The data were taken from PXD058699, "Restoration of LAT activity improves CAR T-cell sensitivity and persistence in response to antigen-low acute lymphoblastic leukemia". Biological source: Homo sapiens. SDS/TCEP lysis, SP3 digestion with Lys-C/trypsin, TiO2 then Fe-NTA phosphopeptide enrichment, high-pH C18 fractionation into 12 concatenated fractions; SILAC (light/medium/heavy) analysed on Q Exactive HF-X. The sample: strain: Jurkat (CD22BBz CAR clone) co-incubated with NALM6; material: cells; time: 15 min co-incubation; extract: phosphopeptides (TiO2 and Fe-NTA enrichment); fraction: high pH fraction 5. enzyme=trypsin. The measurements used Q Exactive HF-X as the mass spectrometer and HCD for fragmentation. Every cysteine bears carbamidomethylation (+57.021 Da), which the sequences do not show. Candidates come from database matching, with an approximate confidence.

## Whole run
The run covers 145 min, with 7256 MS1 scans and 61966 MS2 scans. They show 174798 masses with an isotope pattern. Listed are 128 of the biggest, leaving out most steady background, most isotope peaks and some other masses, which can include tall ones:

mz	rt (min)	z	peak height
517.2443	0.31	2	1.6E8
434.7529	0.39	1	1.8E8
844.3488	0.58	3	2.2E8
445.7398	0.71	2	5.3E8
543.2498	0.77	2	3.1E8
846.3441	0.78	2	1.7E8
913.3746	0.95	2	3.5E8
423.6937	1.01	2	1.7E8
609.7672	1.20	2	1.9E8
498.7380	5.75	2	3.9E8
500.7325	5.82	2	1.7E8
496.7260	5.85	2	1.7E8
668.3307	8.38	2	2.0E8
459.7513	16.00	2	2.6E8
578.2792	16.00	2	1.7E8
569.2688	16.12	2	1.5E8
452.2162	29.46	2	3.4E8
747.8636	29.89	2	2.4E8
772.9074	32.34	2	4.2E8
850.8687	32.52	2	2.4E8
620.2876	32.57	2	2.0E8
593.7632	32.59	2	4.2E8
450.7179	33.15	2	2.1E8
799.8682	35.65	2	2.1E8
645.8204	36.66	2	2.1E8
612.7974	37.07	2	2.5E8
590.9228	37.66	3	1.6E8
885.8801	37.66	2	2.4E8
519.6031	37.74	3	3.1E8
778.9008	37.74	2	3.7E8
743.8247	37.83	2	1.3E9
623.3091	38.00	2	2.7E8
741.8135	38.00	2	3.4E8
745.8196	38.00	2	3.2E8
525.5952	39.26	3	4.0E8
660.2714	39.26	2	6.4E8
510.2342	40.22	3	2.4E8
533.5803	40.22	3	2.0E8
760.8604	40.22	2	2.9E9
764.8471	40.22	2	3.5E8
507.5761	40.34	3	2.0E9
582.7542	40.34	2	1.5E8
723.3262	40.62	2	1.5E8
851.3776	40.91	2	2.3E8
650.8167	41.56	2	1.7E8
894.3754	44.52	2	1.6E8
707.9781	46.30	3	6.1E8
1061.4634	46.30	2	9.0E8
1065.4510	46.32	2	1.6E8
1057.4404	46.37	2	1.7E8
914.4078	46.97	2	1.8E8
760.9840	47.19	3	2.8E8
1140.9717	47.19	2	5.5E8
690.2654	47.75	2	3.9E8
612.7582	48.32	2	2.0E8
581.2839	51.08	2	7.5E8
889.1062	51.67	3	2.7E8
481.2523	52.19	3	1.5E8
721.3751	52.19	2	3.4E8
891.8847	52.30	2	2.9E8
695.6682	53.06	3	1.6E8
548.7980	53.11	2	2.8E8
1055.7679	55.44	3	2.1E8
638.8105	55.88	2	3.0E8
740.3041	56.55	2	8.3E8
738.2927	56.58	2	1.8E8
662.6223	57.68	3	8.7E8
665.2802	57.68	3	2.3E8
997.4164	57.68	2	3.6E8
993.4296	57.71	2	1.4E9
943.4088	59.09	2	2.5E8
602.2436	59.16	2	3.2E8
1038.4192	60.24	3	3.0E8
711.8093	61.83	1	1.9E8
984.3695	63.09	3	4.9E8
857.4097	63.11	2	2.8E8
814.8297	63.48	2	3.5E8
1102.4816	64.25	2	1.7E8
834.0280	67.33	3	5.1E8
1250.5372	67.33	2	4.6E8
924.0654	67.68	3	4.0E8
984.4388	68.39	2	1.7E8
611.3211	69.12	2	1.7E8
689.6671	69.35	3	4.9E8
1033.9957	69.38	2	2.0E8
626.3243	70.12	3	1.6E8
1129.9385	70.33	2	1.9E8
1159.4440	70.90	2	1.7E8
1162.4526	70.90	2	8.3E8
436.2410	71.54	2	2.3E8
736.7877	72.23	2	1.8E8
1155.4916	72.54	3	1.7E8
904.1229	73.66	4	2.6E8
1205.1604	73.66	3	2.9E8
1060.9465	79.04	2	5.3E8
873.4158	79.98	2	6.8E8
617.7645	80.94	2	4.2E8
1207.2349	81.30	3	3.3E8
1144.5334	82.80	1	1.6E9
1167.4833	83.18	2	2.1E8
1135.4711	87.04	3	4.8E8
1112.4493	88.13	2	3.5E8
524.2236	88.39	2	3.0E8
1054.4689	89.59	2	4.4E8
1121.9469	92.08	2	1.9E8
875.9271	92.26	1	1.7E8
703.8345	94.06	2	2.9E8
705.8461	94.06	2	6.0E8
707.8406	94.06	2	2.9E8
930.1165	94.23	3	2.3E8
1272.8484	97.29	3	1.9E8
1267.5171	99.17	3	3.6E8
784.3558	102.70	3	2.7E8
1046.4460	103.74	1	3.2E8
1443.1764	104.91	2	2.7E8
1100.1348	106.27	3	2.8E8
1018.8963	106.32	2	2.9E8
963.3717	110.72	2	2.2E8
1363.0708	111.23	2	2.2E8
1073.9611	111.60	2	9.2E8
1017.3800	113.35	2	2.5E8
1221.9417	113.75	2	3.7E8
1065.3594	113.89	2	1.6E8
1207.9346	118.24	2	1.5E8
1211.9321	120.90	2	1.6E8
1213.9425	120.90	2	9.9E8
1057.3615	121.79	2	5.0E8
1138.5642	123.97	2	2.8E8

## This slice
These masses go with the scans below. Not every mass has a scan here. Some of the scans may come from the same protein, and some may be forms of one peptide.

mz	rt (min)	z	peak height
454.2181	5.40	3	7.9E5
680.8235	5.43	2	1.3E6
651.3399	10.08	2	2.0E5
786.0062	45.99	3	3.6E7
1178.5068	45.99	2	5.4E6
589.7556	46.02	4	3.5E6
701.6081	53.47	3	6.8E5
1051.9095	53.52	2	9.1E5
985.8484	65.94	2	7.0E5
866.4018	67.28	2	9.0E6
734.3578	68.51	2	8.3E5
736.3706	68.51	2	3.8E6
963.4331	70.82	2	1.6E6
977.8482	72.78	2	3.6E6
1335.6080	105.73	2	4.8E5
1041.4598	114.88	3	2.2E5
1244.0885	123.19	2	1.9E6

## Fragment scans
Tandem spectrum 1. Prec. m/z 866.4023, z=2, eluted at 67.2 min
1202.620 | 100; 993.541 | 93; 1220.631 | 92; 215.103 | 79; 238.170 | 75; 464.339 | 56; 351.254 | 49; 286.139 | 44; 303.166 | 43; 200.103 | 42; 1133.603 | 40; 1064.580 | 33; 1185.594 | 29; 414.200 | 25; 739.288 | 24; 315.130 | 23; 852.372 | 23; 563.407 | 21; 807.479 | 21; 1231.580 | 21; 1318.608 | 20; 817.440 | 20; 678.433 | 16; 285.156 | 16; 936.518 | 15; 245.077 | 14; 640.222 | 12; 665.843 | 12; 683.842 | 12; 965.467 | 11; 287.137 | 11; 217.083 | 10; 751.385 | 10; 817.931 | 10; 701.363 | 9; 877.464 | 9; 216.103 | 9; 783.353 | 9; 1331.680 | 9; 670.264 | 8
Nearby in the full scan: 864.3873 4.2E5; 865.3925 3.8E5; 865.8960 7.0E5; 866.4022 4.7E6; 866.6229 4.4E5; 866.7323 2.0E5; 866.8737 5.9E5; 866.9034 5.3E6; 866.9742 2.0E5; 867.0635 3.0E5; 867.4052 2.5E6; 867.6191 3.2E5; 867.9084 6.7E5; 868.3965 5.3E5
Suggested sequence: VDAQSS[Phospho]AGEEDVLLSK[Label:2H(4)] (near certain, 98%)
From: Ubiquitin carboxyl-terminal hydrolase 32 (USP32, Q8NFA0)
Marked peaks:
1202.620 | 100 ?; 993.541 | 93 y9; 1220.631 | 92 y12-H3PO4; 215.103 | 79 b2; 238.170 | 75 y2; 464.339 | 56 y4; 351.254 | 49 y3; 286.139 | 44 b3; 303.166 | 43 ?; 200.103 | 42 internal AQ; 1133.603 | 40 y11-H3PO4; 1064.580 | 33 y10; 1185.594 | 29 ?; 414.200 | 25 b4; 739.288 | 24 ?; 315.130 | 23 internal DAQ; 852.372 | 23 ?; 563.407 | 21 y5; 807.479 | 21 y7; 1231.580 | 21 y11; 1318.608 | 20 y12; 817.440 | 20 ?; 678.433 | 16 y6; 285.156 | 16 ?; 936.518 | 15 y8; 245.077 | 14 internal ED; 640.222 | 12 ?; 665.843 | 12 ?; 683.842 | 12 ?; 965.467 | 11 ?; 287.137 | 11 internal AQS; 217.083 | 10 internal ED-CO; 751.385 | 10 ?; 817.931 | 10 ?; 701.363 | 9 ?; 877.464 | 9 ?; 216.103 | 9 ?; 783.353 | 9 ?; 1331.680 | 9 ?; 670.264 | 8 ?

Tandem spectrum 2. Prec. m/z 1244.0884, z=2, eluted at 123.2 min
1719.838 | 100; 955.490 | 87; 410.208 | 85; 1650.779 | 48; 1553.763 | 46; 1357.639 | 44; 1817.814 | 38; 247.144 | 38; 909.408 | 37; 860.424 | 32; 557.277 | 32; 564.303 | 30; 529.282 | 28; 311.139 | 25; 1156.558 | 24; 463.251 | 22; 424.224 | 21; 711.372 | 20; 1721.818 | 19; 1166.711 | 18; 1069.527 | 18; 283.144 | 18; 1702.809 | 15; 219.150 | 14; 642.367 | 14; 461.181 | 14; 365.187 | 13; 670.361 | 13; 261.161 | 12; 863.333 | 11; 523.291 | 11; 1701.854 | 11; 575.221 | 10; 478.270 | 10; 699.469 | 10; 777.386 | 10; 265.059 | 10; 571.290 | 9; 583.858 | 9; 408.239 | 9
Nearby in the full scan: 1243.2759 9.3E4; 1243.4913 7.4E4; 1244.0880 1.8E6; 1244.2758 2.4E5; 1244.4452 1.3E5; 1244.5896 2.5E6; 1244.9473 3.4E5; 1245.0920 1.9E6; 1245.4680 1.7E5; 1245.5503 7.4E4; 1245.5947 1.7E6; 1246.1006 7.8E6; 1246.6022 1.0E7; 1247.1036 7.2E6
Suggested sequence: FVYFLPS[Phospho]PVNSSNPFFTSQTK (near certain, 99%)
From: Zinc finger protein 292 (ZNF292, O60281)
Marked peaks:
1719.838 | 100 y16-H3PO4; 955.490 | 87 y8; 410.208 | 85 b3; 1650.779 | 48 ?; 1553.763 | 46 y14; 1357.639 | 44 y12; 1817.814 | 38 y16; 247.144 | 38 b2; 909.408 | 37 y16++; 860.424 | 32 y16-H3PO4++; 557.277 | 32 b4; 564.303 | 30 y5; 529.282 | 28 a4; 311.139 | 25 internal YF; 1156.558 | 24 y10; 463.251 | 22 y4; 424.224 | 21 internal YFL; 711.372 | 20 y6; 1721.818 | 19 ?; 1166.711 | 18 ?; 1069.527 | 18 y9; 283.144 | 18 internal YF-CO; 1702.809 | 15 ?; 219.150 | 14 a2; 642.367 | 14 a5; 461.181 | 14 internal PS[Phospho]PV; 365.187 | 13 ?; 670.361 | 13 b5; 261.161 | 12 internal FL; 863.333 | 11 ?; 523.291 | 11 internal VYFL; 1701.854 | 11 ?; 575.221 | 10 internal PS[Phospho]PVN; 478.270 | 10 ?; 699.469 | 10 ?; 777.386 | 10 y14++; 265.059 | 10 internal PS[Phospho]; 571.290 | 9 ?; 583.858 | 9 ?; 408.239 | 9 ?

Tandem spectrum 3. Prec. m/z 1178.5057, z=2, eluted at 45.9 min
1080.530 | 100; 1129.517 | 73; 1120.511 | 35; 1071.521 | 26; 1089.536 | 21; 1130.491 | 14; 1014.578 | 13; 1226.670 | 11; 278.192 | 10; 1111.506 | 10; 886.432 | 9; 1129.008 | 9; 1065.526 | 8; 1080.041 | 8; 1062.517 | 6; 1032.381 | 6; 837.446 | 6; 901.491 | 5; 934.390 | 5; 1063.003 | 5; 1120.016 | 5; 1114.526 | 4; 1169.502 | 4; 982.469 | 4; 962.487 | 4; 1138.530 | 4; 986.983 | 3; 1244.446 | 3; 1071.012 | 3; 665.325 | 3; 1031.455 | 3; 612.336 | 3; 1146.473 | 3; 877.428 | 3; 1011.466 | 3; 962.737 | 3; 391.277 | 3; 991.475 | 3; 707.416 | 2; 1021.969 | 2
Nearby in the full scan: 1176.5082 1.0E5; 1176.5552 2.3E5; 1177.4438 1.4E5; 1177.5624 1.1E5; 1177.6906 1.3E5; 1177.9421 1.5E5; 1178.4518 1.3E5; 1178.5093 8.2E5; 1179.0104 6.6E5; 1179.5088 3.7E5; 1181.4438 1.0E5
Suggested sequence: TNS[Phospho]SDSER[Label:13C(6)]S[Phospho]PDLGHSTQIPR[Label:13C(6)] (toss-up, 40%) or TNSS[Phospho]DSER[Label:13C(6)]S[Phospho]PDLGHSTQIPR[Label:13C(6)] (long shot, 35%) or T[Phospho]NSSDSER[Label:13C(6)]S[Phospho]PDLGHSTQIPR[Label:13C(6)] (long shot, 10%)
From: Phosphofurin acidic cluster sorting protein 1 (PACS1, Q6VY07), if the peptide is right
Marked peaks (best match):
1080.530 | 100 ?; 1129.517 | 73 precursor-H3PO4++; 1120.511 | 35 ?; 1071.521 | 26 ?; 1089.536 | 21 ?; 1130.491 | 14 ?; 1014.578 | 13 y9; 1226.670 | 11 y11; 278.192 | 10 y2; 1111.506 | 10 ?; 886.432 | 9 y15++; 1129.008 | 9 ?; 1065.526 | 8 ?; 1080.041 | 8 ?; 1062.517 | 6 ?; 1032.381 | 6 b9-H3PO4; 837.446 | 6 y15-H3PO4++; 901.491 | 5 y8; 934.390 | 5 b17-H3PO4++; 1063.003 | 5 ?; 1120.016 | 5 ?; 1114.526 | 4 ?; 1169.502 | 4 precursor-H2O++; 982.469 | 4 ?; 962.487 | 4 ?; 1138.530 | 4 ?; 986.983 | 3 ?; 1244.446 | 3 b11-H3PO4; 1071.012 | 3 ?; 665.325 | 3 ?; 1031.455 | 3 ?; 612.336 | 3 ?; 1146.473 | 3 ?; 877.428 | 3 y15-H2O++; 1011.466 | 3 ?; 962.737 | 3 ?; 391.277 | 3 y3; 991.475 | 3 ?; 707.416 | 2 y6; 1021.969 | 2 y18-H3PO4++

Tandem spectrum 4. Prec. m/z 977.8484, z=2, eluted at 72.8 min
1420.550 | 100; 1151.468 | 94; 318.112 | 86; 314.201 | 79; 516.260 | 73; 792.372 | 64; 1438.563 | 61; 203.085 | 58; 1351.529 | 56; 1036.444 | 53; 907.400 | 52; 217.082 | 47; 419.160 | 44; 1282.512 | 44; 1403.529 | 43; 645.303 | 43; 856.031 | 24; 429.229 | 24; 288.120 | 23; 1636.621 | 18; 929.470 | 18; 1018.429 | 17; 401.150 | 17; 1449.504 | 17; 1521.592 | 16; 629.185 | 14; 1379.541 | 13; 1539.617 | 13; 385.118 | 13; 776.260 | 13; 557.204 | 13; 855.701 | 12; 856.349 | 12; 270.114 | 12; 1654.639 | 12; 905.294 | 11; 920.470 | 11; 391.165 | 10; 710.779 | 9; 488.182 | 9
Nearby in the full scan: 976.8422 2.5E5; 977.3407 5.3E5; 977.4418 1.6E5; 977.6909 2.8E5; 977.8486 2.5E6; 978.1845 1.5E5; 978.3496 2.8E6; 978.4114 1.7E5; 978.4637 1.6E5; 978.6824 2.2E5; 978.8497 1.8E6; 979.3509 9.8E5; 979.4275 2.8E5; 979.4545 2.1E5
Suggested sequence: MADTSS[Phospho]MDEDFESDYK[Label:2H(4)] (near certain, 98%)
From: Ubiquitin carboxyl-terminal hydrolase 32 (USP32, Q8NFA0)
Marked peaks:
1420.550 | 100 ?; 1151.468 | 94 y9; 318.112 | 86 b3; 314.201 | 79 y2; 516.260 | 73 y4; 792.372 | 64 y6; 1438.563 | 61 y12-H3PO4; 203.085 | 58 b2; 1351.529 | 56 y11-H3PO4; 1036.444 | 53 y8; 907.400 | 52 y7; 217.082 | 47 internal DT; 419.160 | 44 b4; 1282.512 | 44 y10; 1403.529 | 43 ?; 645.303 | 43 y5; 856.031 | 24 ?; 429.229 | 24 y3; 288.120 | 23 internal ADT; 1636.621 | 18 ?; 929.470 | 18 ?; 1018.429 | 17 y8-H2O; 401.150 | 17 b4-H2O; 1449.504 | 17 y11; 1521.592 | 16 ?; 629.185 | 14 ?; 1379.541 | 13 ?; 1539.617 | 13 y13-H3PO4; 385.118 | 13 ?; 776.260 | 13 ?; 557.204 | 13 ?; 855.701 | 12 ?; 856.349 | 12 ?; 270.114 | 12 ?; 1654.639 | 12 y14-H3PO4; 905.294 | 11 ?; 920.470 | 11 ?; 391.165 | 10 a4; 710.779 | 9 ?; 488.182 | 9 b5-H2O

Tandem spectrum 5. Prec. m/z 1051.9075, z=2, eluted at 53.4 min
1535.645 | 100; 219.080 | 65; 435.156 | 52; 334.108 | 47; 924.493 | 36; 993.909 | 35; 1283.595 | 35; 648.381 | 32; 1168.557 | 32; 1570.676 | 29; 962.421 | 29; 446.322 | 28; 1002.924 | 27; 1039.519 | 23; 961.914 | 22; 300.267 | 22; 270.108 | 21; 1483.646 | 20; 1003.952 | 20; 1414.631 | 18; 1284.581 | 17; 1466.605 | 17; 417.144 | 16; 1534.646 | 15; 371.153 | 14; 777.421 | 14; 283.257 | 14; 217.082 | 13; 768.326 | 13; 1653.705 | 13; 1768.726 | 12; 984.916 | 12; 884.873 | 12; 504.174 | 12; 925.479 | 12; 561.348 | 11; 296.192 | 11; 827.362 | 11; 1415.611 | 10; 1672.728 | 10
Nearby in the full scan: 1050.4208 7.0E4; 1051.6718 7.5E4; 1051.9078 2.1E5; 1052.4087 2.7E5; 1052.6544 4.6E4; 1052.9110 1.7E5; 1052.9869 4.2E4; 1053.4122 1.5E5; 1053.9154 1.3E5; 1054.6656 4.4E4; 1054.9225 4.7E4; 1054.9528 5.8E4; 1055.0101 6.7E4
Suggested sequence: M[Oxidation]ADTSS[Phospho]MDEDFESDYK[Label:2H(4)]K[Label:2H(4)] (likely, 70%) or M[Oxidation]ADTS[Phospho]SMDEDFESDYK[Label:2H(4)]K[Label:2H(4)] (long shot, 25%)
From: Ubiquitin carboxyl-terminal hydrolase 32 (USP32, Q8NFA0)
Marked peaks (best match):
1535.645 | 100 ?; 219.080 | 65 b2; 435.156 | 52 b4; 334.108 | 47 b3; 924.493 | 36 y7; 993.909 | 35 ?; 1283.595 | 35 y10; 648.381 | 32 y5; 1168.557 | 32 y9; 1570.676 | 29 y13-H3PO4; 962.421 | 29 ?; 446.322 | 28 y3; 1002.924 | 27 precursor-H3PO4++; 1039.519 | 23 y8; 961.914 | 22 ?; 300.267 | 22 ?; 270.108 | 21 b3-CH4SO; 1483.646 | 20 y12-H3PO4; 1003.952 | 20 ?; 1414.631 | 18 y11; 1284.581 | 17 ?; 1466.605 | 17 ?; 417.144 | 16 b4-H2O; 1534.646 | 15 ?; 371.153 | 14 ?; 777.421 | 14 y6; 283.257 | 14 y2; 217.082 | 13 internal DT; 768.326 | 13 ?; 1653.705 | 13 ?; 1768.726 | 12 ?; 984.916 | 12 ?; 884.873 | 12 ?; 504.174 | 12 b5-H2O; 925.479 | 12 ?; 561.348 | 11 y4; 296.192 | 11 internal YK[Label:2H(4)]; 827.362 | 11 ?; 1415.611 | 10 ?; 1672.728 | 10 ?

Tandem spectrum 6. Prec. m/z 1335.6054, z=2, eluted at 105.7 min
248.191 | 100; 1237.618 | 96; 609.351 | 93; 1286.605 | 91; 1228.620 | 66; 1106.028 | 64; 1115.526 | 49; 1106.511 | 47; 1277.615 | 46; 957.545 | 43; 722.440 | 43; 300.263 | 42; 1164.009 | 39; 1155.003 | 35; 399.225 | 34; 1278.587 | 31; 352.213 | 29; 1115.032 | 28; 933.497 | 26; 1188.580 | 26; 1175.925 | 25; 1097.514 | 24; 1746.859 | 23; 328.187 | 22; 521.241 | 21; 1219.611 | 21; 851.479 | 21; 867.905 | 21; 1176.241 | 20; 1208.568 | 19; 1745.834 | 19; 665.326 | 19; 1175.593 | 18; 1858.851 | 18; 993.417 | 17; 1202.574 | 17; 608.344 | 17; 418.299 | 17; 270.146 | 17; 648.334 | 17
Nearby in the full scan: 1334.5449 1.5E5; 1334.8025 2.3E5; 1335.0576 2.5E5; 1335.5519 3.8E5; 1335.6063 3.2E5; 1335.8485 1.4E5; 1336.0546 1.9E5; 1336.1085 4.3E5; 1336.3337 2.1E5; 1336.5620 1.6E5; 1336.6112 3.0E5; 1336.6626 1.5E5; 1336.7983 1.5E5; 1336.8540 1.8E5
Suggested sequence: LK[Label:2H(4)]PFFEGMSQSS[Phospho]S[Phospho]QTEIGSLNSK[Label:2H(4)] (long shot, 10%) or LK[Label:2H(4)]PFFEGMSQS[Phospho]SS[Phospho]QTEIGSLNSK[Label:2H(4)] (long shot, 10%) or LK[Label:2H(4)]PFFEGMSQS[Phospho]S[Phospho]SQTEIGSLNSK[Label:2H(4)] (long shot, 10%) or LK[Label:2H(4)]PFFEGMS[Phospho]QSSS[Phospho]QTEIGSLNSK[Label:2H(4)] (long shot, 5%)
From: Phosphofurin acidic cluster sorting protein 1 (PACS1, Q6VY07), if the peptide is right
Marked peaks (best match):
248.191 | 100 ?; 1237.618 | 96 ?; 609.351 | 93 y6; 1286.605 | 91 precursor-H3PO4++; 1228.620 | 66 ?; 1106.028 | 64 ?; 1115.526 | 49 ?; 1106.511 | 47 ?; 1277.615 | 46 ?; 957.545 | 43 ?; 722.440 | 43 y7; 300.263 | 42 ?; 1164.009 | 39 y21-H3PO4++; 1155.003 | 35 ?; 399.225 | 34 ?; 1278.587 | 31 ?; 352.213 | 29 y3; 1115.032 | 28 ?; 933.497 | 26 ?; 1188.580 | 26 ?; 1175.925 | 25 ?; 1097.514 | 24 ?; 1746.859 | 23 ?; 328.187 | 22 ?; 521.241 | 21 internal PFFE; 1219.611 | 21 ?; 851.479 | 21 y8; 867.905 | 21 ?; 1176.241 | 20 ?; 1208.568 | 19 ?; 1745.834 | 19 ?; 665.326 | 19 ?; 1175.593 | 18 ?; 1858.851 | 18 ?; 993.417 | 17 ?; 1202.574 | 17 ?; 608.344 | 17 ?; 418.299 | 17 ?; 270.146 | 17 ?; 648.334 | 17 ?

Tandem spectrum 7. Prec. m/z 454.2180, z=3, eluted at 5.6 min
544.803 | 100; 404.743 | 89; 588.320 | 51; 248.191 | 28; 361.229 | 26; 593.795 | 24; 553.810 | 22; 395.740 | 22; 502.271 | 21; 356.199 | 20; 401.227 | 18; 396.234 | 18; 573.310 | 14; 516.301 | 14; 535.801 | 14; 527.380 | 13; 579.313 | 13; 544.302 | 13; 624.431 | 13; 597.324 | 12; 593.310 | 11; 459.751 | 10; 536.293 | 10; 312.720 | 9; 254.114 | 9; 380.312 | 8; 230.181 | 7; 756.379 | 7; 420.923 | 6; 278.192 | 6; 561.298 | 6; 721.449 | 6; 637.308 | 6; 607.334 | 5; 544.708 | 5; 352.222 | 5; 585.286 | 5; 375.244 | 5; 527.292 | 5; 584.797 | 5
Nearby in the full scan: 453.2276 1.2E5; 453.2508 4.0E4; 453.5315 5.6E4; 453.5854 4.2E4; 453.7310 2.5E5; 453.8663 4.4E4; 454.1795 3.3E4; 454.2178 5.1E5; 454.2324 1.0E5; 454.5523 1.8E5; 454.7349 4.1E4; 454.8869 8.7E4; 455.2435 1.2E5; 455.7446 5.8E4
Suggested sequence: SSGLR[Label:13C(6)]NS[Phospho]ATGYR[Label:13C(6)] (likely, 75%)
From: Leucyl-cystinyl aminopeptidase (LNPEP, Q9UIQ6), if the peptide is right
Marked peaks:
544.803 | 100 y10-H3PO4++; 404.743 | 89 ?; 588.320 | 51 y11-H3PO4++; 248.191 | 28 ?; 361.229 | 26 ?; 593.795 | 24 y10++; 553.810 | 22 ?; 395.740 | 22 ?; 502.271 | 21 y4; 356.199 | 20 ?; 401.227 | 18 y3; 396.234 | 18 ?; 573.310 | 14 y5; 516.301 | 14 y9-H3PO4++; 535.801 | 14 ?; 527.380 | 13 ?; 579.313 | 13 ?; 544.302 | 13 ?; 624.431 | 13 ?; 597.324 | 12 ?; 593.310 | 11 ?; 459.751 | 10 y8-H3PO4++; 536.293 | 10 ?; 312.720 | 9 ?; 254.114 | 9 ?; 380.312 | 8 ?; 230.181 | 7 ?; 756.379 | 7 y7-H3PO4; 420.923 | 6 ?; 278.192 | 6 ?; 561.298 | 6 ?; 721.449 | 6 ?; 637.308 | 6 y11++; 607.334 | 5 ?; 544.708 | 5 ?; 352.222 | 5 ?; 585.286 | 5 y10-NH3++; 375.244 | 5 ?; 527.292 | 5 ?; 584.797 | 5 y10-H2O++

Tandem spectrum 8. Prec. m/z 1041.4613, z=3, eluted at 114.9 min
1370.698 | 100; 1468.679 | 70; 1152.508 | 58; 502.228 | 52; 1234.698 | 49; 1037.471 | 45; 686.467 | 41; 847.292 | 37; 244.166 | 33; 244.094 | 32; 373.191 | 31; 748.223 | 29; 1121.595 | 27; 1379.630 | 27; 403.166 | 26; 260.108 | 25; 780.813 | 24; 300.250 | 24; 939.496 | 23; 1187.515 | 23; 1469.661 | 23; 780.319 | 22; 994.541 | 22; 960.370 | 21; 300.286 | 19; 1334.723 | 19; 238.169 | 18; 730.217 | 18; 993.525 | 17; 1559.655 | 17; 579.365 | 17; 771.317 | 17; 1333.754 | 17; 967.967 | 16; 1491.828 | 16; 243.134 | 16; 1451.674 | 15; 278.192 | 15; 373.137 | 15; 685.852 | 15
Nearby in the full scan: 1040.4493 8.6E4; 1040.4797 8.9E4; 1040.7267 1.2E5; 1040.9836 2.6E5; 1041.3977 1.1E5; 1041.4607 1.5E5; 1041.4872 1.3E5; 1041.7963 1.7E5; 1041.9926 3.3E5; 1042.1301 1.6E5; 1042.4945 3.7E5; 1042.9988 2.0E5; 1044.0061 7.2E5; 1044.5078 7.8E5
Suggested sequence: ENIEKDEDDVDQELANIDPTWIES[Phospho]PK (very likely, 85%)
From: SRSF protein kinase 2 (SRPK2, P78362)
Marked peaks:
1370.698 | 100 ?; 1468.679 | 70 ?; 1152.508 | 58 y9; 502.228 | 52 ?; 1234.698 | 49 ?; 1037.471 | 45 y8; 686.467 | 41 ?; 847.292 | 37 ?; 244.166 | 33 y2; 244.094 | 32 b2; 373.191 | 31 ?; 748.223 | 29 ?; 1121.595 | 27 ?; 1379.630 | 27 y11; 403.166 | 26 ?; 260.108 | 25 ?; 780.813 | 24 ?; 300.250 | 24 ?; 939.496 | 23 y8-H3PO4; 1187.515 | 23 b10; 1469.661 | 23 ?; 780.319 | 22 b13++; 994.541 | 22 ?; 960.370 | 21 ?; 300.286 | 19 ?; 1334.723 | 19 ?; 238.169 | 18 ?; 730.217 | 18 ?; 993.525 | 17 ?; 1559.655 | 17 b13; 579.365 | 17 ?; 771.317 | 17 b13-H2O++; 1333.754 | 17 ?; 967.967 | 16 ?; 1491.828 | 16 ?; 243.134 | 16 ?; 1451.674 | 15 ?; 278.192 | 15 ?; 373.137 | 15 internal DQE; 685.852 | 15 ?

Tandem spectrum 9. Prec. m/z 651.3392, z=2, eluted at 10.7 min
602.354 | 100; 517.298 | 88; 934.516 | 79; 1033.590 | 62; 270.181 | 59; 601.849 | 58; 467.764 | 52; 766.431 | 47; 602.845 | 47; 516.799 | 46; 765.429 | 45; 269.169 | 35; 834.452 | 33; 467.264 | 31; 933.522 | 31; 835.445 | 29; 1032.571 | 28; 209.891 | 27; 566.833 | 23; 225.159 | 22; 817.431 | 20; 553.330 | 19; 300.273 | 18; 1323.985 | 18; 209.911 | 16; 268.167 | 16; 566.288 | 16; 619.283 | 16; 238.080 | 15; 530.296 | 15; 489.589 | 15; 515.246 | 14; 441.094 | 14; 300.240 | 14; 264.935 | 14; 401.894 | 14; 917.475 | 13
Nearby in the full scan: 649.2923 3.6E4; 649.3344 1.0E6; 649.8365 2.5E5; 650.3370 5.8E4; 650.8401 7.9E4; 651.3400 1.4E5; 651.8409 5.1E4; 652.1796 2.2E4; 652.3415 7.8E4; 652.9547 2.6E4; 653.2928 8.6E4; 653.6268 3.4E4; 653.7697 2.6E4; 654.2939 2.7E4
Suggested sequence: unknown

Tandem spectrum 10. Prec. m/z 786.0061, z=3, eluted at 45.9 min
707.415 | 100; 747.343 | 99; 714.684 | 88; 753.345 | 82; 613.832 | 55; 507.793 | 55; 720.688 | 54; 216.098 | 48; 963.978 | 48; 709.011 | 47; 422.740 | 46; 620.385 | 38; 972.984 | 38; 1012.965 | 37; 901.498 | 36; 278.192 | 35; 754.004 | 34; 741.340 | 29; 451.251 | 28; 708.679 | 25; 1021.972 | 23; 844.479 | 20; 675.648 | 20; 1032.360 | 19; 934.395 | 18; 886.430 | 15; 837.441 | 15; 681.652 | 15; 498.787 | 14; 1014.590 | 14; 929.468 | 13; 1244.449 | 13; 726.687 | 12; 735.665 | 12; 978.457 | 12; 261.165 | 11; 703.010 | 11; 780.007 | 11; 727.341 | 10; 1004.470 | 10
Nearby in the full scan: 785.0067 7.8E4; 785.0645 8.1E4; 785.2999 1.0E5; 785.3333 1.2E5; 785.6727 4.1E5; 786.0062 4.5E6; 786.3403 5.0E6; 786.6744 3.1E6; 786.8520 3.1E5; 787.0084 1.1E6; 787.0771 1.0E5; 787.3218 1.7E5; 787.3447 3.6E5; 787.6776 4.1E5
Suggested sequence: TNSS[Phospho]DSER[Label:13C(6)]S[Phospho]PDLGHSTQIPR[Label:13C(6)] (likely, 65%) or TNS[Phospho]SDSER[Label:13C(6)]S[Phospho]PDLGHSTQIPR[Label:13C(6)] (long shot, 20%) or TNSS[Phospho]DS[Phospho]ER[Label:13C(6)]SPDLGHSTQIPR[Label:13C(6)] (long shot, 10%)
From: Phosphofurin acidic cluster sorting protein 1 (PACS1, Q6VY07)
Marked peaks (best match):
707.415 | 100 y6; 747.343 | 99 ?; 714.684 | 88 ?; 753.345 | 82 precursor-H3PO4+++; 613.832 | 55 y11++; 507.793 | 55 y9++; 720.688 | 54 ?; 216.098 | 48 b2; 963.978 | 48 ?; 709.011 | 47 ?; 422.740 | 46 y7++; 620.385 | 38 y5; 972.984 | 38 ?; 1012.965 | 37 ?; 901.498 | 36 y8; 278.192 | 35 y2; 754.004 | 34 ?; 741.340 | 29 ?; 451.251 | 28 y8++; 708.679 | 25 ?; 1021.972 | 23 y18-H3PO4++; 844.479 | 20 y7; 675.648 | 20 ?; 1032.360 | 19 ?; 934.395 | 18 ?; 886.430 | 15 y15++; 837.441 | 15 y15-H3PO4++; 681.652 | 15 ?; 498.787 | 14 y9-H2O++; 1014.590 | 14 ?; 929.468 | 13 ?; 1244.449 | 13 b11-H3PO4; 726.687 | 12 ?; 735.665 | 12 ?; 978.457 | 12 y17-H3PO4++; 261.165 | 11 y2-NH3; 703.010 | 11 ?; 780.007 | 11 precursor-H2O+++; 727.341 | 10 ?; 1004.470 | 10 ?

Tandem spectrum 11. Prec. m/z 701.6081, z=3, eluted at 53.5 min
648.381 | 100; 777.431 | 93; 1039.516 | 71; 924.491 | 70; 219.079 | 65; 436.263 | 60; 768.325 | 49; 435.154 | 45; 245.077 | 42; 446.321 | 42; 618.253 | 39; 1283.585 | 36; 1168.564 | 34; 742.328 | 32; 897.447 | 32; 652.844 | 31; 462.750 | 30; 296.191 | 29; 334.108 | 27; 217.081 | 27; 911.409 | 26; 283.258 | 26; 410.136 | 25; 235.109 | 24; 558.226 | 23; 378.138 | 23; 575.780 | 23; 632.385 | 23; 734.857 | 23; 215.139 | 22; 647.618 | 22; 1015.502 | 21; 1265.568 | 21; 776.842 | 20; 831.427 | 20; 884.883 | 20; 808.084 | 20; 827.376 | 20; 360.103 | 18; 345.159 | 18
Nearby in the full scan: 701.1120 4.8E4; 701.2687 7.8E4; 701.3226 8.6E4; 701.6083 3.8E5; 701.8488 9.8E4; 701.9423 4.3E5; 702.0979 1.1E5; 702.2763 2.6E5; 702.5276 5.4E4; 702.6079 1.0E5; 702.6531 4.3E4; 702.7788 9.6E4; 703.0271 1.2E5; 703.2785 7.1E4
Suggested sequence: M[Oxidation]ADTSS[Phospho]MDEDFESDYK[Label:2H(4)]K[Label:2H(4)] (very likely, 90%) or M[Oxidation]ADTS[Phospho]SMDEDFESDYK[Label:2H(4)]K[Label:2H(4)] (long shot, 5%)
From: Ubiquitin carboxyl-terminal hydrolase 32 (USP32, Q8NFA0)
Marked peaks (best match):
648.381 | 100 y5; 777.431 | 93 y6; 1039.516 | 71 y8; 924.491 | 70 y7; 219.079 | 65 b2; 436.263 | 60 ?; 768.325 | 49 ?; 435.154 | 45 b4; 245.077 | 42 internal DE; 446.321 | 42 y3; 618.253 | 39 ?; 1283.585 | 36 y10; 1168.564 | 34 y9; 742.328 | 32 y12-H3PO4++; 897.447 | 32 ?; 652.844 | 31 ?; 462.750 | 30 y7++; 296.191 | 29 internal YK[Label:2H(4)]; 334.108 | 27 b3; 217.081 | 27 internal DT; 911.409 | 26 ?; 283.258 | 26 y2; 410.136 | 25 ?; 235.109 | 24 ?; 558.226 | 23 ?; 378.138 | 23 ?; 575.780 | 23 y9-H2O++; 632.385 | 23 ?; 734.857 | 23 ?; 215.139 | 22 ?; 647.618 | 22 ?; 1015.502 | 21 ?; 1265.568 | 21 y10-H2O; 776.842 | 20 ?; 831.427 | 20 ?; 884.883 | 20 ?; 808.084 | 20 ?; 827.376 | 20 ?; 360.103 | 18 internal DED; 345.159 | 18 ?

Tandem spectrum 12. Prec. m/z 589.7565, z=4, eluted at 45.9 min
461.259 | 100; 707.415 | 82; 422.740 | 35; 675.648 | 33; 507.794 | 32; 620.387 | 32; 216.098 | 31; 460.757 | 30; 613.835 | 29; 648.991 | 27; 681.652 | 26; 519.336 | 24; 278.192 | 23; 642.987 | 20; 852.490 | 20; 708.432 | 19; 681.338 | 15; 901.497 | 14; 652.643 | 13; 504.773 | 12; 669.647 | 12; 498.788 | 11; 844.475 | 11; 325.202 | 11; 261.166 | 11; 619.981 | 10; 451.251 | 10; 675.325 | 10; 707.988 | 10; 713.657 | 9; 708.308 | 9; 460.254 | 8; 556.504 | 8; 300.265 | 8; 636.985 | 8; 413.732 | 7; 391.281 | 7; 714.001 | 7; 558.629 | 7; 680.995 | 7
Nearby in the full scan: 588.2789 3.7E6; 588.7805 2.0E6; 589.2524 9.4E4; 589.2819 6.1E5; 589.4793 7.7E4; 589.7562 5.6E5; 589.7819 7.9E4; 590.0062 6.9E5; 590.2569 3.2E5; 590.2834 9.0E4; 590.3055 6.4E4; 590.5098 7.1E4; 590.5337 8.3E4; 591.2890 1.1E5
Suggested sequence: TNSS[Phospho]DSER[Label:13C(6)]S[Phospho]PDLGHSTQIPR[Label:13C(6)] (long shot, 25%) or TNS[Phospho]SDSER[Label:13C(6)]S[Phospho]PDLGHSTQIPR[Label:13C(6)] (long shot, 25%) or TNSSDS[Phospho]ER[Label:13C(6)]S[Phospho]PDLGHSTQIPR[Label:13C(6)] (long shot, 20%) or TNS[Phospho]S[Phospho]DSER[Label:13C(6)]SPDLGHSTQIPR[Label:13C(6)] (long shot, 10%)
From: Phosphofurin acidic cluster sorting protein 1 (PACS1, Q6VY07)
Marked peaks (best match):
461.259 | 100 ?; 707.415 | 82 y6; 422.740 | 35 y7++; 675.648 | 33 ?; 507.794 | 32 y9++; 620.387 | 32 y5; 216.098 | 31 b2; 460.757 | 30 ?; 613.835 | 29 y11++; 648.991 | 27 ?; 681.652 | 26 ?; 519.336 | 24 y4; 278.192 | 23 y2; 642.987 | 20 ?; 852.490 | 20 ?; 708.432 | 19 ?; 681.338 | 15 ?; 901.497 | 14 y8; 652.643 | 13 ?; 504.773 | 12 ?; 669.647 | 12 ?; 498.788 | 11 y9-H2O++; 844.475 | 11 y7; 325.202 | 11 ?; 261.166 | 11 y2-NH3; 619.981 | 10 ?; 451.251 | 10 y8++; 675.325 | 10 ?; 707.988 | 10 ?; 713.657 | 9 ?; 708.308 | 9 ?; 460.254 | 8 ?; 556.504 | 8 ?; 300.265 | 8 ?; 636.985 | 8 ?; 413.732 | 7 y7-H2O++; 391.281 | 7 y3; 714.001 | 7 ?; 558.629 | 7 ?; 680.995 | 7 ?

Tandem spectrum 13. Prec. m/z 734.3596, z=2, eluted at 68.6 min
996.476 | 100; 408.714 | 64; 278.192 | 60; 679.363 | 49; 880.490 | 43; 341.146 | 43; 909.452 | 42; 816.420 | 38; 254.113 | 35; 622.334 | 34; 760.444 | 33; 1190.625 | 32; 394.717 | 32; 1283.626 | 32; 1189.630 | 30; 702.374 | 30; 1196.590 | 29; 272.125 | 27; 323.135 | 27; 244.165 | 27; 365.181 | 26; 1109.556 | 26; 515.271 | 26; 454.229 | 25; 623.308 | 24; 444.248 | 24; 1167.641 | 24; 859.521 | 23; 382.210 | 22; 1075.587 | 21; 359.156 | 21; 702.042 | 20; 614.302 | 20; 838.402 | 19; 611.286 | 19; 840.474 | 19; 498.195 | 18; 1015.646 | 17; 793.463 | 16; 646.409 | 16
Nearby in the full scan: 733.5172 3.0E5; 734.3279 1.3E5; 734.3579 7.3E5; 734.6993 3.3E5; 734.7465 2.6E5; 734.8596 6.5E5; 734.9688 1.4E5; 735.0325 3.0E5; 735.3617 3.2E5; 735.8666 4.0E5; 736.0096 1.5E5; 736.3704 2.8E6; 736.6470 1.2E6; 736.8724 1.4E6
Suggested sequence: SPSSLSANIISS[Phospho]PK (very likely, 85%) or SPSSLSANIIS[Phospho]SPK (long shot, 15%)
From: Ubiquitin carboxyl-terminal hydrolase 32 (USP32, Q8NFA0)
Marked peaks (best match):
996.476 | 100 y9; 408.714 | 64 ?; 278.192 | 60 ?; 679.363 | 49 ?; 880.490 | 43 ?; 341.146 | 43 b4-H2O; 909.452 | 42 y8; 816.420 | 38 ?; 254.113 | 35 b3-H2O; 622.334 | 34 ?; 760.444 | 33 ?; 1190.625 | 32 ?; 394.717 | 32 ?; 1283.626 | 32 y12; 1189.630 | 30 ?; 702.374 | 30 ?; 1196.590 | 29 y11; 272.125 | 27 b3; 323.135 | 27 ?; 244.165 | 27 y2; 365.181 | 26 ?; 1109.556 | 26 y10; 515.271 | 26 ?; 454.229 | 25 b5-H2O; 623.308 | 24 ?; 444.248 | 24 ?; 1167.641 | 24 ?; 859.521 | 23 ?; 382.210 | 22 ?; 1075.587 | 21 ?; 359.156 | 21 b4; 702.042 | 20 ?; 614.302 | 20 ?; 838.402 | 19 y7; 611.286 | 19 y5; 840.474 | 19 ?; 498.195 | 18 y4; 1015.646 | 17 ?; 793.463 | 16 ?; 646.409 | 16 ?

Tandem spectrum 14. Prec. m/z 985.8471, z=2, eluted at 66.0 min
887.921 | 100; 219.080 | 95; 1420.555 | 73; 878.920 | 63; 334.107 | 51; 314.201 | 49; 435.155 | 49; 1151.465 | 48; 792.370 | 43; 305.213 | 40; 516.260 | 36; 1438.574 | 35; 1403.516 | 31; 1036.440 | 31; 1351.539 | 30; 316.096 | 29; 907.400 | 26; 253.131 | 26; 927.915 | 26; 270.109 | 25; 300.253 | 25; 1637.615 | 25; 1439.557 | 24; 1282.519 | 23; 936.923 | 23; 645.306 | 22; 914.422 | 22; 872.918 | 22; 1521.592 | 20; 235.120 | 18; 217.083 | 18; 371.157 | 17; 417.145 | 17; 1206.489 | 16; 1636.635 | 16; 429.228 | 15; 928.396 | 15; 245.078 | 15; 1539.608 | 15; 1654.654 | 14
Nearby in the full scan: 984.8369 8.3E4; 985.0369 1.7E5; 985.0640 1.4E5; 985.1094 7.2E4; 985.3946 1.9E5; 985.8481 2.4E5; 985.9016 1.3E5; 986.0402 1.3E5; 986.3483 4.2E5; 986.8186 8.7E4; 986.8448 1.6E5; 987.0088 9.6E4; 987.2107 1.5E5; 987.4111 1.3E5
Against scan 4, the neutral mass is about 16.00 Da heavier. Recurring here: scan 4's y3, y4, y5, y6, y7, y8, y9 and y10. Shifted by that mass: that scan's b2 to 219.080, b3 to 334.107, b4 to 435.155.
Suggested sequence: M[Oxidation]ADTSS[Phospho]MDEDFESDYK[Label:2H(4)] (very likely, 90%) or M[Oxidation]ADTS[Phospho]SMDEDFESDYK[Label:2H(4)] (long shot, 5%)
From: Ubiquitin carboxyl-terminal hydrolase 32 (USP32, Q8NFA0)
Marked peaks (best match):
887.921 | 100 ?; 219.080 | 95 b2; 1420.555 | 73 ?; 878.920 | 63 ?; 334.107 | 51 b3; 314.201 | 49 y2; 435.155 | 49 b4; 1151.465 | 48 y9; 792.370 | 43 y6; 305.213 | 40 ?; 516.260 | 36 y4; 1438.574 | 35 y12-H3PO4; 1403.516 | 31 ?; 1036.440 | 31 y8; 1351.539 | 30 y11-H3PO4; 316.096 | 29 b3-H2O; 907.400 | 26 y7; 253.131 | 26 ?; 927.915 | 26 ?; 270.109 | 25 b3-CH4SO; 300.253 | 25 ?; 1637.615 | 25 ?; 1439.557 | 24 ?; 1282.519 | 23 y10; 936.923 | 23 ?; 645.306 | 22 y5; 914.422 | 22 ?; 872.918 | 22 ?; 1521.592 | 20 ?; 235.120 | 18 ?; 217.083 | 18 internal DT; 371.157 | 17 b4-CH4SO; 417.145 | 17 b4-H2O; 1206.489 | 16 ?; 1636.635 | 16 ?; 429.228 | 15 y3; 928.396 | 15 ?; 245.078 | 15 internal DE; 1539.608 | 15 y13-H3PO4; 1654.654 | 14 ?

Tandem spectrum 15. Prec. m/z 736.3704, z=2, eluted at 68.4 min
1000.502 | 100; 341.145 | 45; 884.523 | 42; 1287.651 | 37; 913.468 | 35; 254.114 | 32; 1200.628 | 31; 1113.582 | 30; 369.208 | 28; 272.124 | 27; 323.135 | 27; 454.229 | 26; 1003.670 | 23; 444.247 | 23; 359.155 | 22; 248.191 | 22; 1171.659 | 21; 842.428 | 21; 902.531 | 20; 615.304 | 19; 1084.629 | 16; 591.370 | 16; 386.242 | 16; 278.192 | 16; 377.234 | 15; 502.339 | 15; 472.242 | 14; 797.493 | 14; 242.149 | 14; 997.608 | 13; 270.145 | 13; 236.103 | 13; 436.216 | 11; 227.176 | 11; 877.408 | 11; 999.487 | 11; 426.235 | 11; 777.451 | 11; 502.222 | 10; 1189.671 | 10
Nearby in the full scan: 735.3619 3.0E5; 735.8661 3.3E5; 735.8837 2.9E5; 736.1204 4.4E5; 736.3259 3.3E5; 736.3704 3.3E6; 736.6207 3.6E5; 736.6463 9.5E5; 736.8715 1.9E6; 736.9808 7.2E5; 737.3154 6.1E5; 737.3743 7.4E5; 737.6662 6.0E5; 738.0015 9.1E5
Compared with scan 13, the neutral mass is about 4.02 Da heavier. Recurring here: scan 13's b3 and b4. Shifted by that mass: that scan's y2 to 248.191, y4 to 502.222, y5 to 615.304, y7 to 842.428, y8 to 913.468.
Suggested sequence: SPSSLSANIISS[Phospho]PK[Label:2H(4)] (very likely, 90%) or SPSSLSANIIS[Phospho]SPK[Label:2H(4)] (long shot, 10%)
From: Ubiquitin carboxyl-terminal hydrolase 32 (USP32, Q8NFA0)
Marked peaks (best match):
1000.502 | 100 y9; 341.145 | 45 b4-H2O; 884.523 | 42 ?; 1287.651 | 37 y12; 913.468 | 35 y8; 254.114 | 32 b3-H2O; 1200.628 | 31 y11; 1113.582 | 30 y10; 369.208 | 28 ?; 272.124 | 27 b3; 323.135 | 27 ?; 454.229 | 26 b5-H2O; 1003.670 | 23 ?; 444.247 | 23 a5; 359.155 | 22 b4; 248.191 | 22 y2; 1171.659 | 21 ?; 842.428 | 21 y7; 902.531 | 20 y9-H3PO4; 615.304 | 19 y5; 1084.629 | 16 ?; 591.370 | 16 ?; 386.242 | 16 ?; 278.192 | 16 ?; 377.234 | 15 ?; 502.339 | 15 ?; 472.242 | 14 b5; 797.493 | 14 ?; 242.149 | 14 ?; 997.608 | 13 ?; 270.145 | 13 ?; 236.103 | 13 ?; 436.216 | 11 ?; 227.176 | 11 internal II; 877.408 | 11 ?; 999.487 | 11 ?; 426.235 | 11 ?; 777.451 | 11 ?; 502.222 | 10 y4; 1189.671 | 10 y12-H3PO4

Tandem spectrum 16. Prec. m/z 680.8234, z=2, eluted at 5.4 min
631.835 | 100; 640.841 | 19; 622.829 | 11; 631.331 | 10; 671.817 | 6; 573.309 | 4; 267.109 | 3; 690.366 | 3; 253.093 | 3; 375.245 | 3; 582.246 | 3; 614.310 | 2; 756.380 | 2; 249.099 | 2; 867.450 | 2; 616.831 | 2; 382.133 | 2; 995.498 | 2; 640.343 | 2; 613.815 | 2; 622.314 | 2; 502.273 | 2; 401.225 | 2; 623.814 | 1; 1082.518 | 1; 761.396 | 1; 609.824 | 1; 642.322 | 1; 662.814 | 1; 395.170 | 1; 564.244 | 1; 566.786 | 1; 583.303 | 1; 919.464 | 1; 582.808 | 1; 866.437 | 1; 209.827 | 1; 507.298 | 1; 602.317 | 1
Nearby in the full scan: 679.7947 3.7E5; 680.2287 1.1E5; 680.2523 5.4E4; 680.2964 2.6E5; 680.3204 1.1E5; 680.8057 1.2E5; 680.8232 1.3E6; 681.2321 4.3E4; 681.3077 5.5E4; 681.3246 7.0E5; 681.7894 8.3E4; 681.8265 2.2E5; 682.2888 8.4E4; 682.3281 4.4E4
Suggested sequence: SSGLR[Label:13C(6)]NS[Phospho]ATGYR[Label:13C(6)] (very likely, 95%)
From: Leucyl-cystinyl aminopeptidase (LNPEP, Q9UIQ6)
Marked peaks:
631.835 | 100 precursor-H3PO4++; 640.841 | 19 ?; 622.829 | 11 ?; 631.331 | 10 ?; 671.817 | 6 precursor-H2O++; 573.309 | 4 y5; 267.109 | 3 ?; 690.366 | 3 b7-H3PO4; 253.093 | 3 ?; 375.245 | 3 ?; 582.246 | 3 b11-NH3++; 614.310 | 2 ?; 756.380 | 2 y7-H3PO4; 249.099 | 2 ?; 867.450 | 2 ?; 616.831 | 2 ?; 382.133 | 2 ?; 995.498 | 2 ?; 640.343 | 2 ?; 613.815 | 2 ?; 622.314 | 2 ?; 502.273 | 2 y4; 401.225 | 2 y3; 623.814 | 1 ?; 1082.518 | 1 b11-H3PO4; 761.396 | 1 b8-H3PO4; 609.824 | 1 ?; 642.322 | 1 y6-H3PO4; 662.814 | 1 ?; 395.170 | 1 ?; 564.244 | 1 ?; 566.786 | 1 ?; 583.303 | 1 ?; 919.464 | 1 b10-H3PO4; 582.808 | 1 ?; 866.437 | 1 ?; 209.827 | 1 ?; 507.298 | 1 b5; 602.317 | 1 ?

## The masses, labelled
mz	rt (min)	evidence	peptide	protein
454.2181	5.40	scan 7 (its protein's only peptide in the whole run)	SSGLR[Label:13C(6)]NS[Phospho]ATGYR[Label:13C(6)] (uncertain)	LNPEP, if the peptide is right (rests on one peptide)
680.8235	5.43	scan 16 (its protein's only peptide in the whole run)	SSGLR[Label:13C(6)]NS[Phospho]ATGYR[Label:13C(6)]	LNPEP (rests on one peptide)
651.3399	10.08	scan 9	not assigned	-
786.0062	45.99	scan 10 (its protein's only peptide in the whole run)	TNSS[Phospho]DSER[Label:13C(6)]S[Phospho]PDLGHSTQIPR[Label:13C(6)] (site uncertain)	PACS1 (rests on one peptide)
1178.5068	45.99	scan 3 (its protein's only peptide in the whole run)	TNS[Phospho]SDSER[Label:13C(6)]S[Phospho]PDLGHSTQIPR[Label:13C(6)] (only a guess)	PACS1, if the peptide is right (rests on one peptide)
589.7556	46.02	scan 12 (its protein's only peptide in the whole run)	TNSS[Phospho]DSER[Label:13C(6)]S[Phospho]PDLGHSTQIPR[Label:13C(6)] (site uncertain)	PACS1 (rests on one peptide)
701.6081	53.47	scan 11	M[Oxidation]ADTSS[Phospho]MDEDFESDYK[Label:2H(4)]K[Label:2H(4)] (site uncertain)	USP32
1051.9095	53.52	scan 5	M[Oxidation]ADTSS[Phospho]MDEDFESDYK[Label:2H(4)]K[Label:2H(4)] (site uncertain)	USP32
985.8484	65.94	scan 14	M[Oxidation]ADTSS[Phospho]MDEDFESDYK[Label:2H(4)] (site uncertain)	USP32
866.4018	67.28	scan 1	VDAQSS[Phospho]AGEEDVLLSK[Label:2H(4)]	USP32
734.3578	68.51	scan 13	SPSSLSANIISS[Phospho]PK (site uncertain)	USP32
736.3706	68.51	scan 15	SPSSLSANIISS[Phospho]PK[Label:2H(4)] (site uncertain)	USP32
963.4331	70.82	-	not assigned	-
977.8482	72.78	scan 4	MADTSS[Phospho]MDEDFESDYK[Label:2H(4)]	USP32
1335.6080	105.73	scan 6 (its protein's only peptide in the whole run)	LK[Label:2H(4)]PFFEGMSQSS[Phospho]S[Phospho]QTEIGSLNSK[Label:2H(4)] (only a guess)	PACS1, if the peptide is right (rests on one peptide)
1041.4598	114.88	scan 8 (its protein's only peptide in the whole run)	ENIEKDEDDVDQELANIDPTWIES[Phospho]PK	SRPK2 (rests on one peptide)
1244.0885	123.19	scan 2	FVYFLPS[Phospho]PVNSSNPFFTSQTK	ZNF292

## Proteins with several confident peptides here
- Scans 1, 4, 5, 11, 13, 14 and 15: 4 peptides of Ubiquitin carboxyl-terminal hydrolase 32 (USP32, Q8NFA0). These scans cover residues 1345-1374 and 1583-1599 of its 1604 residues.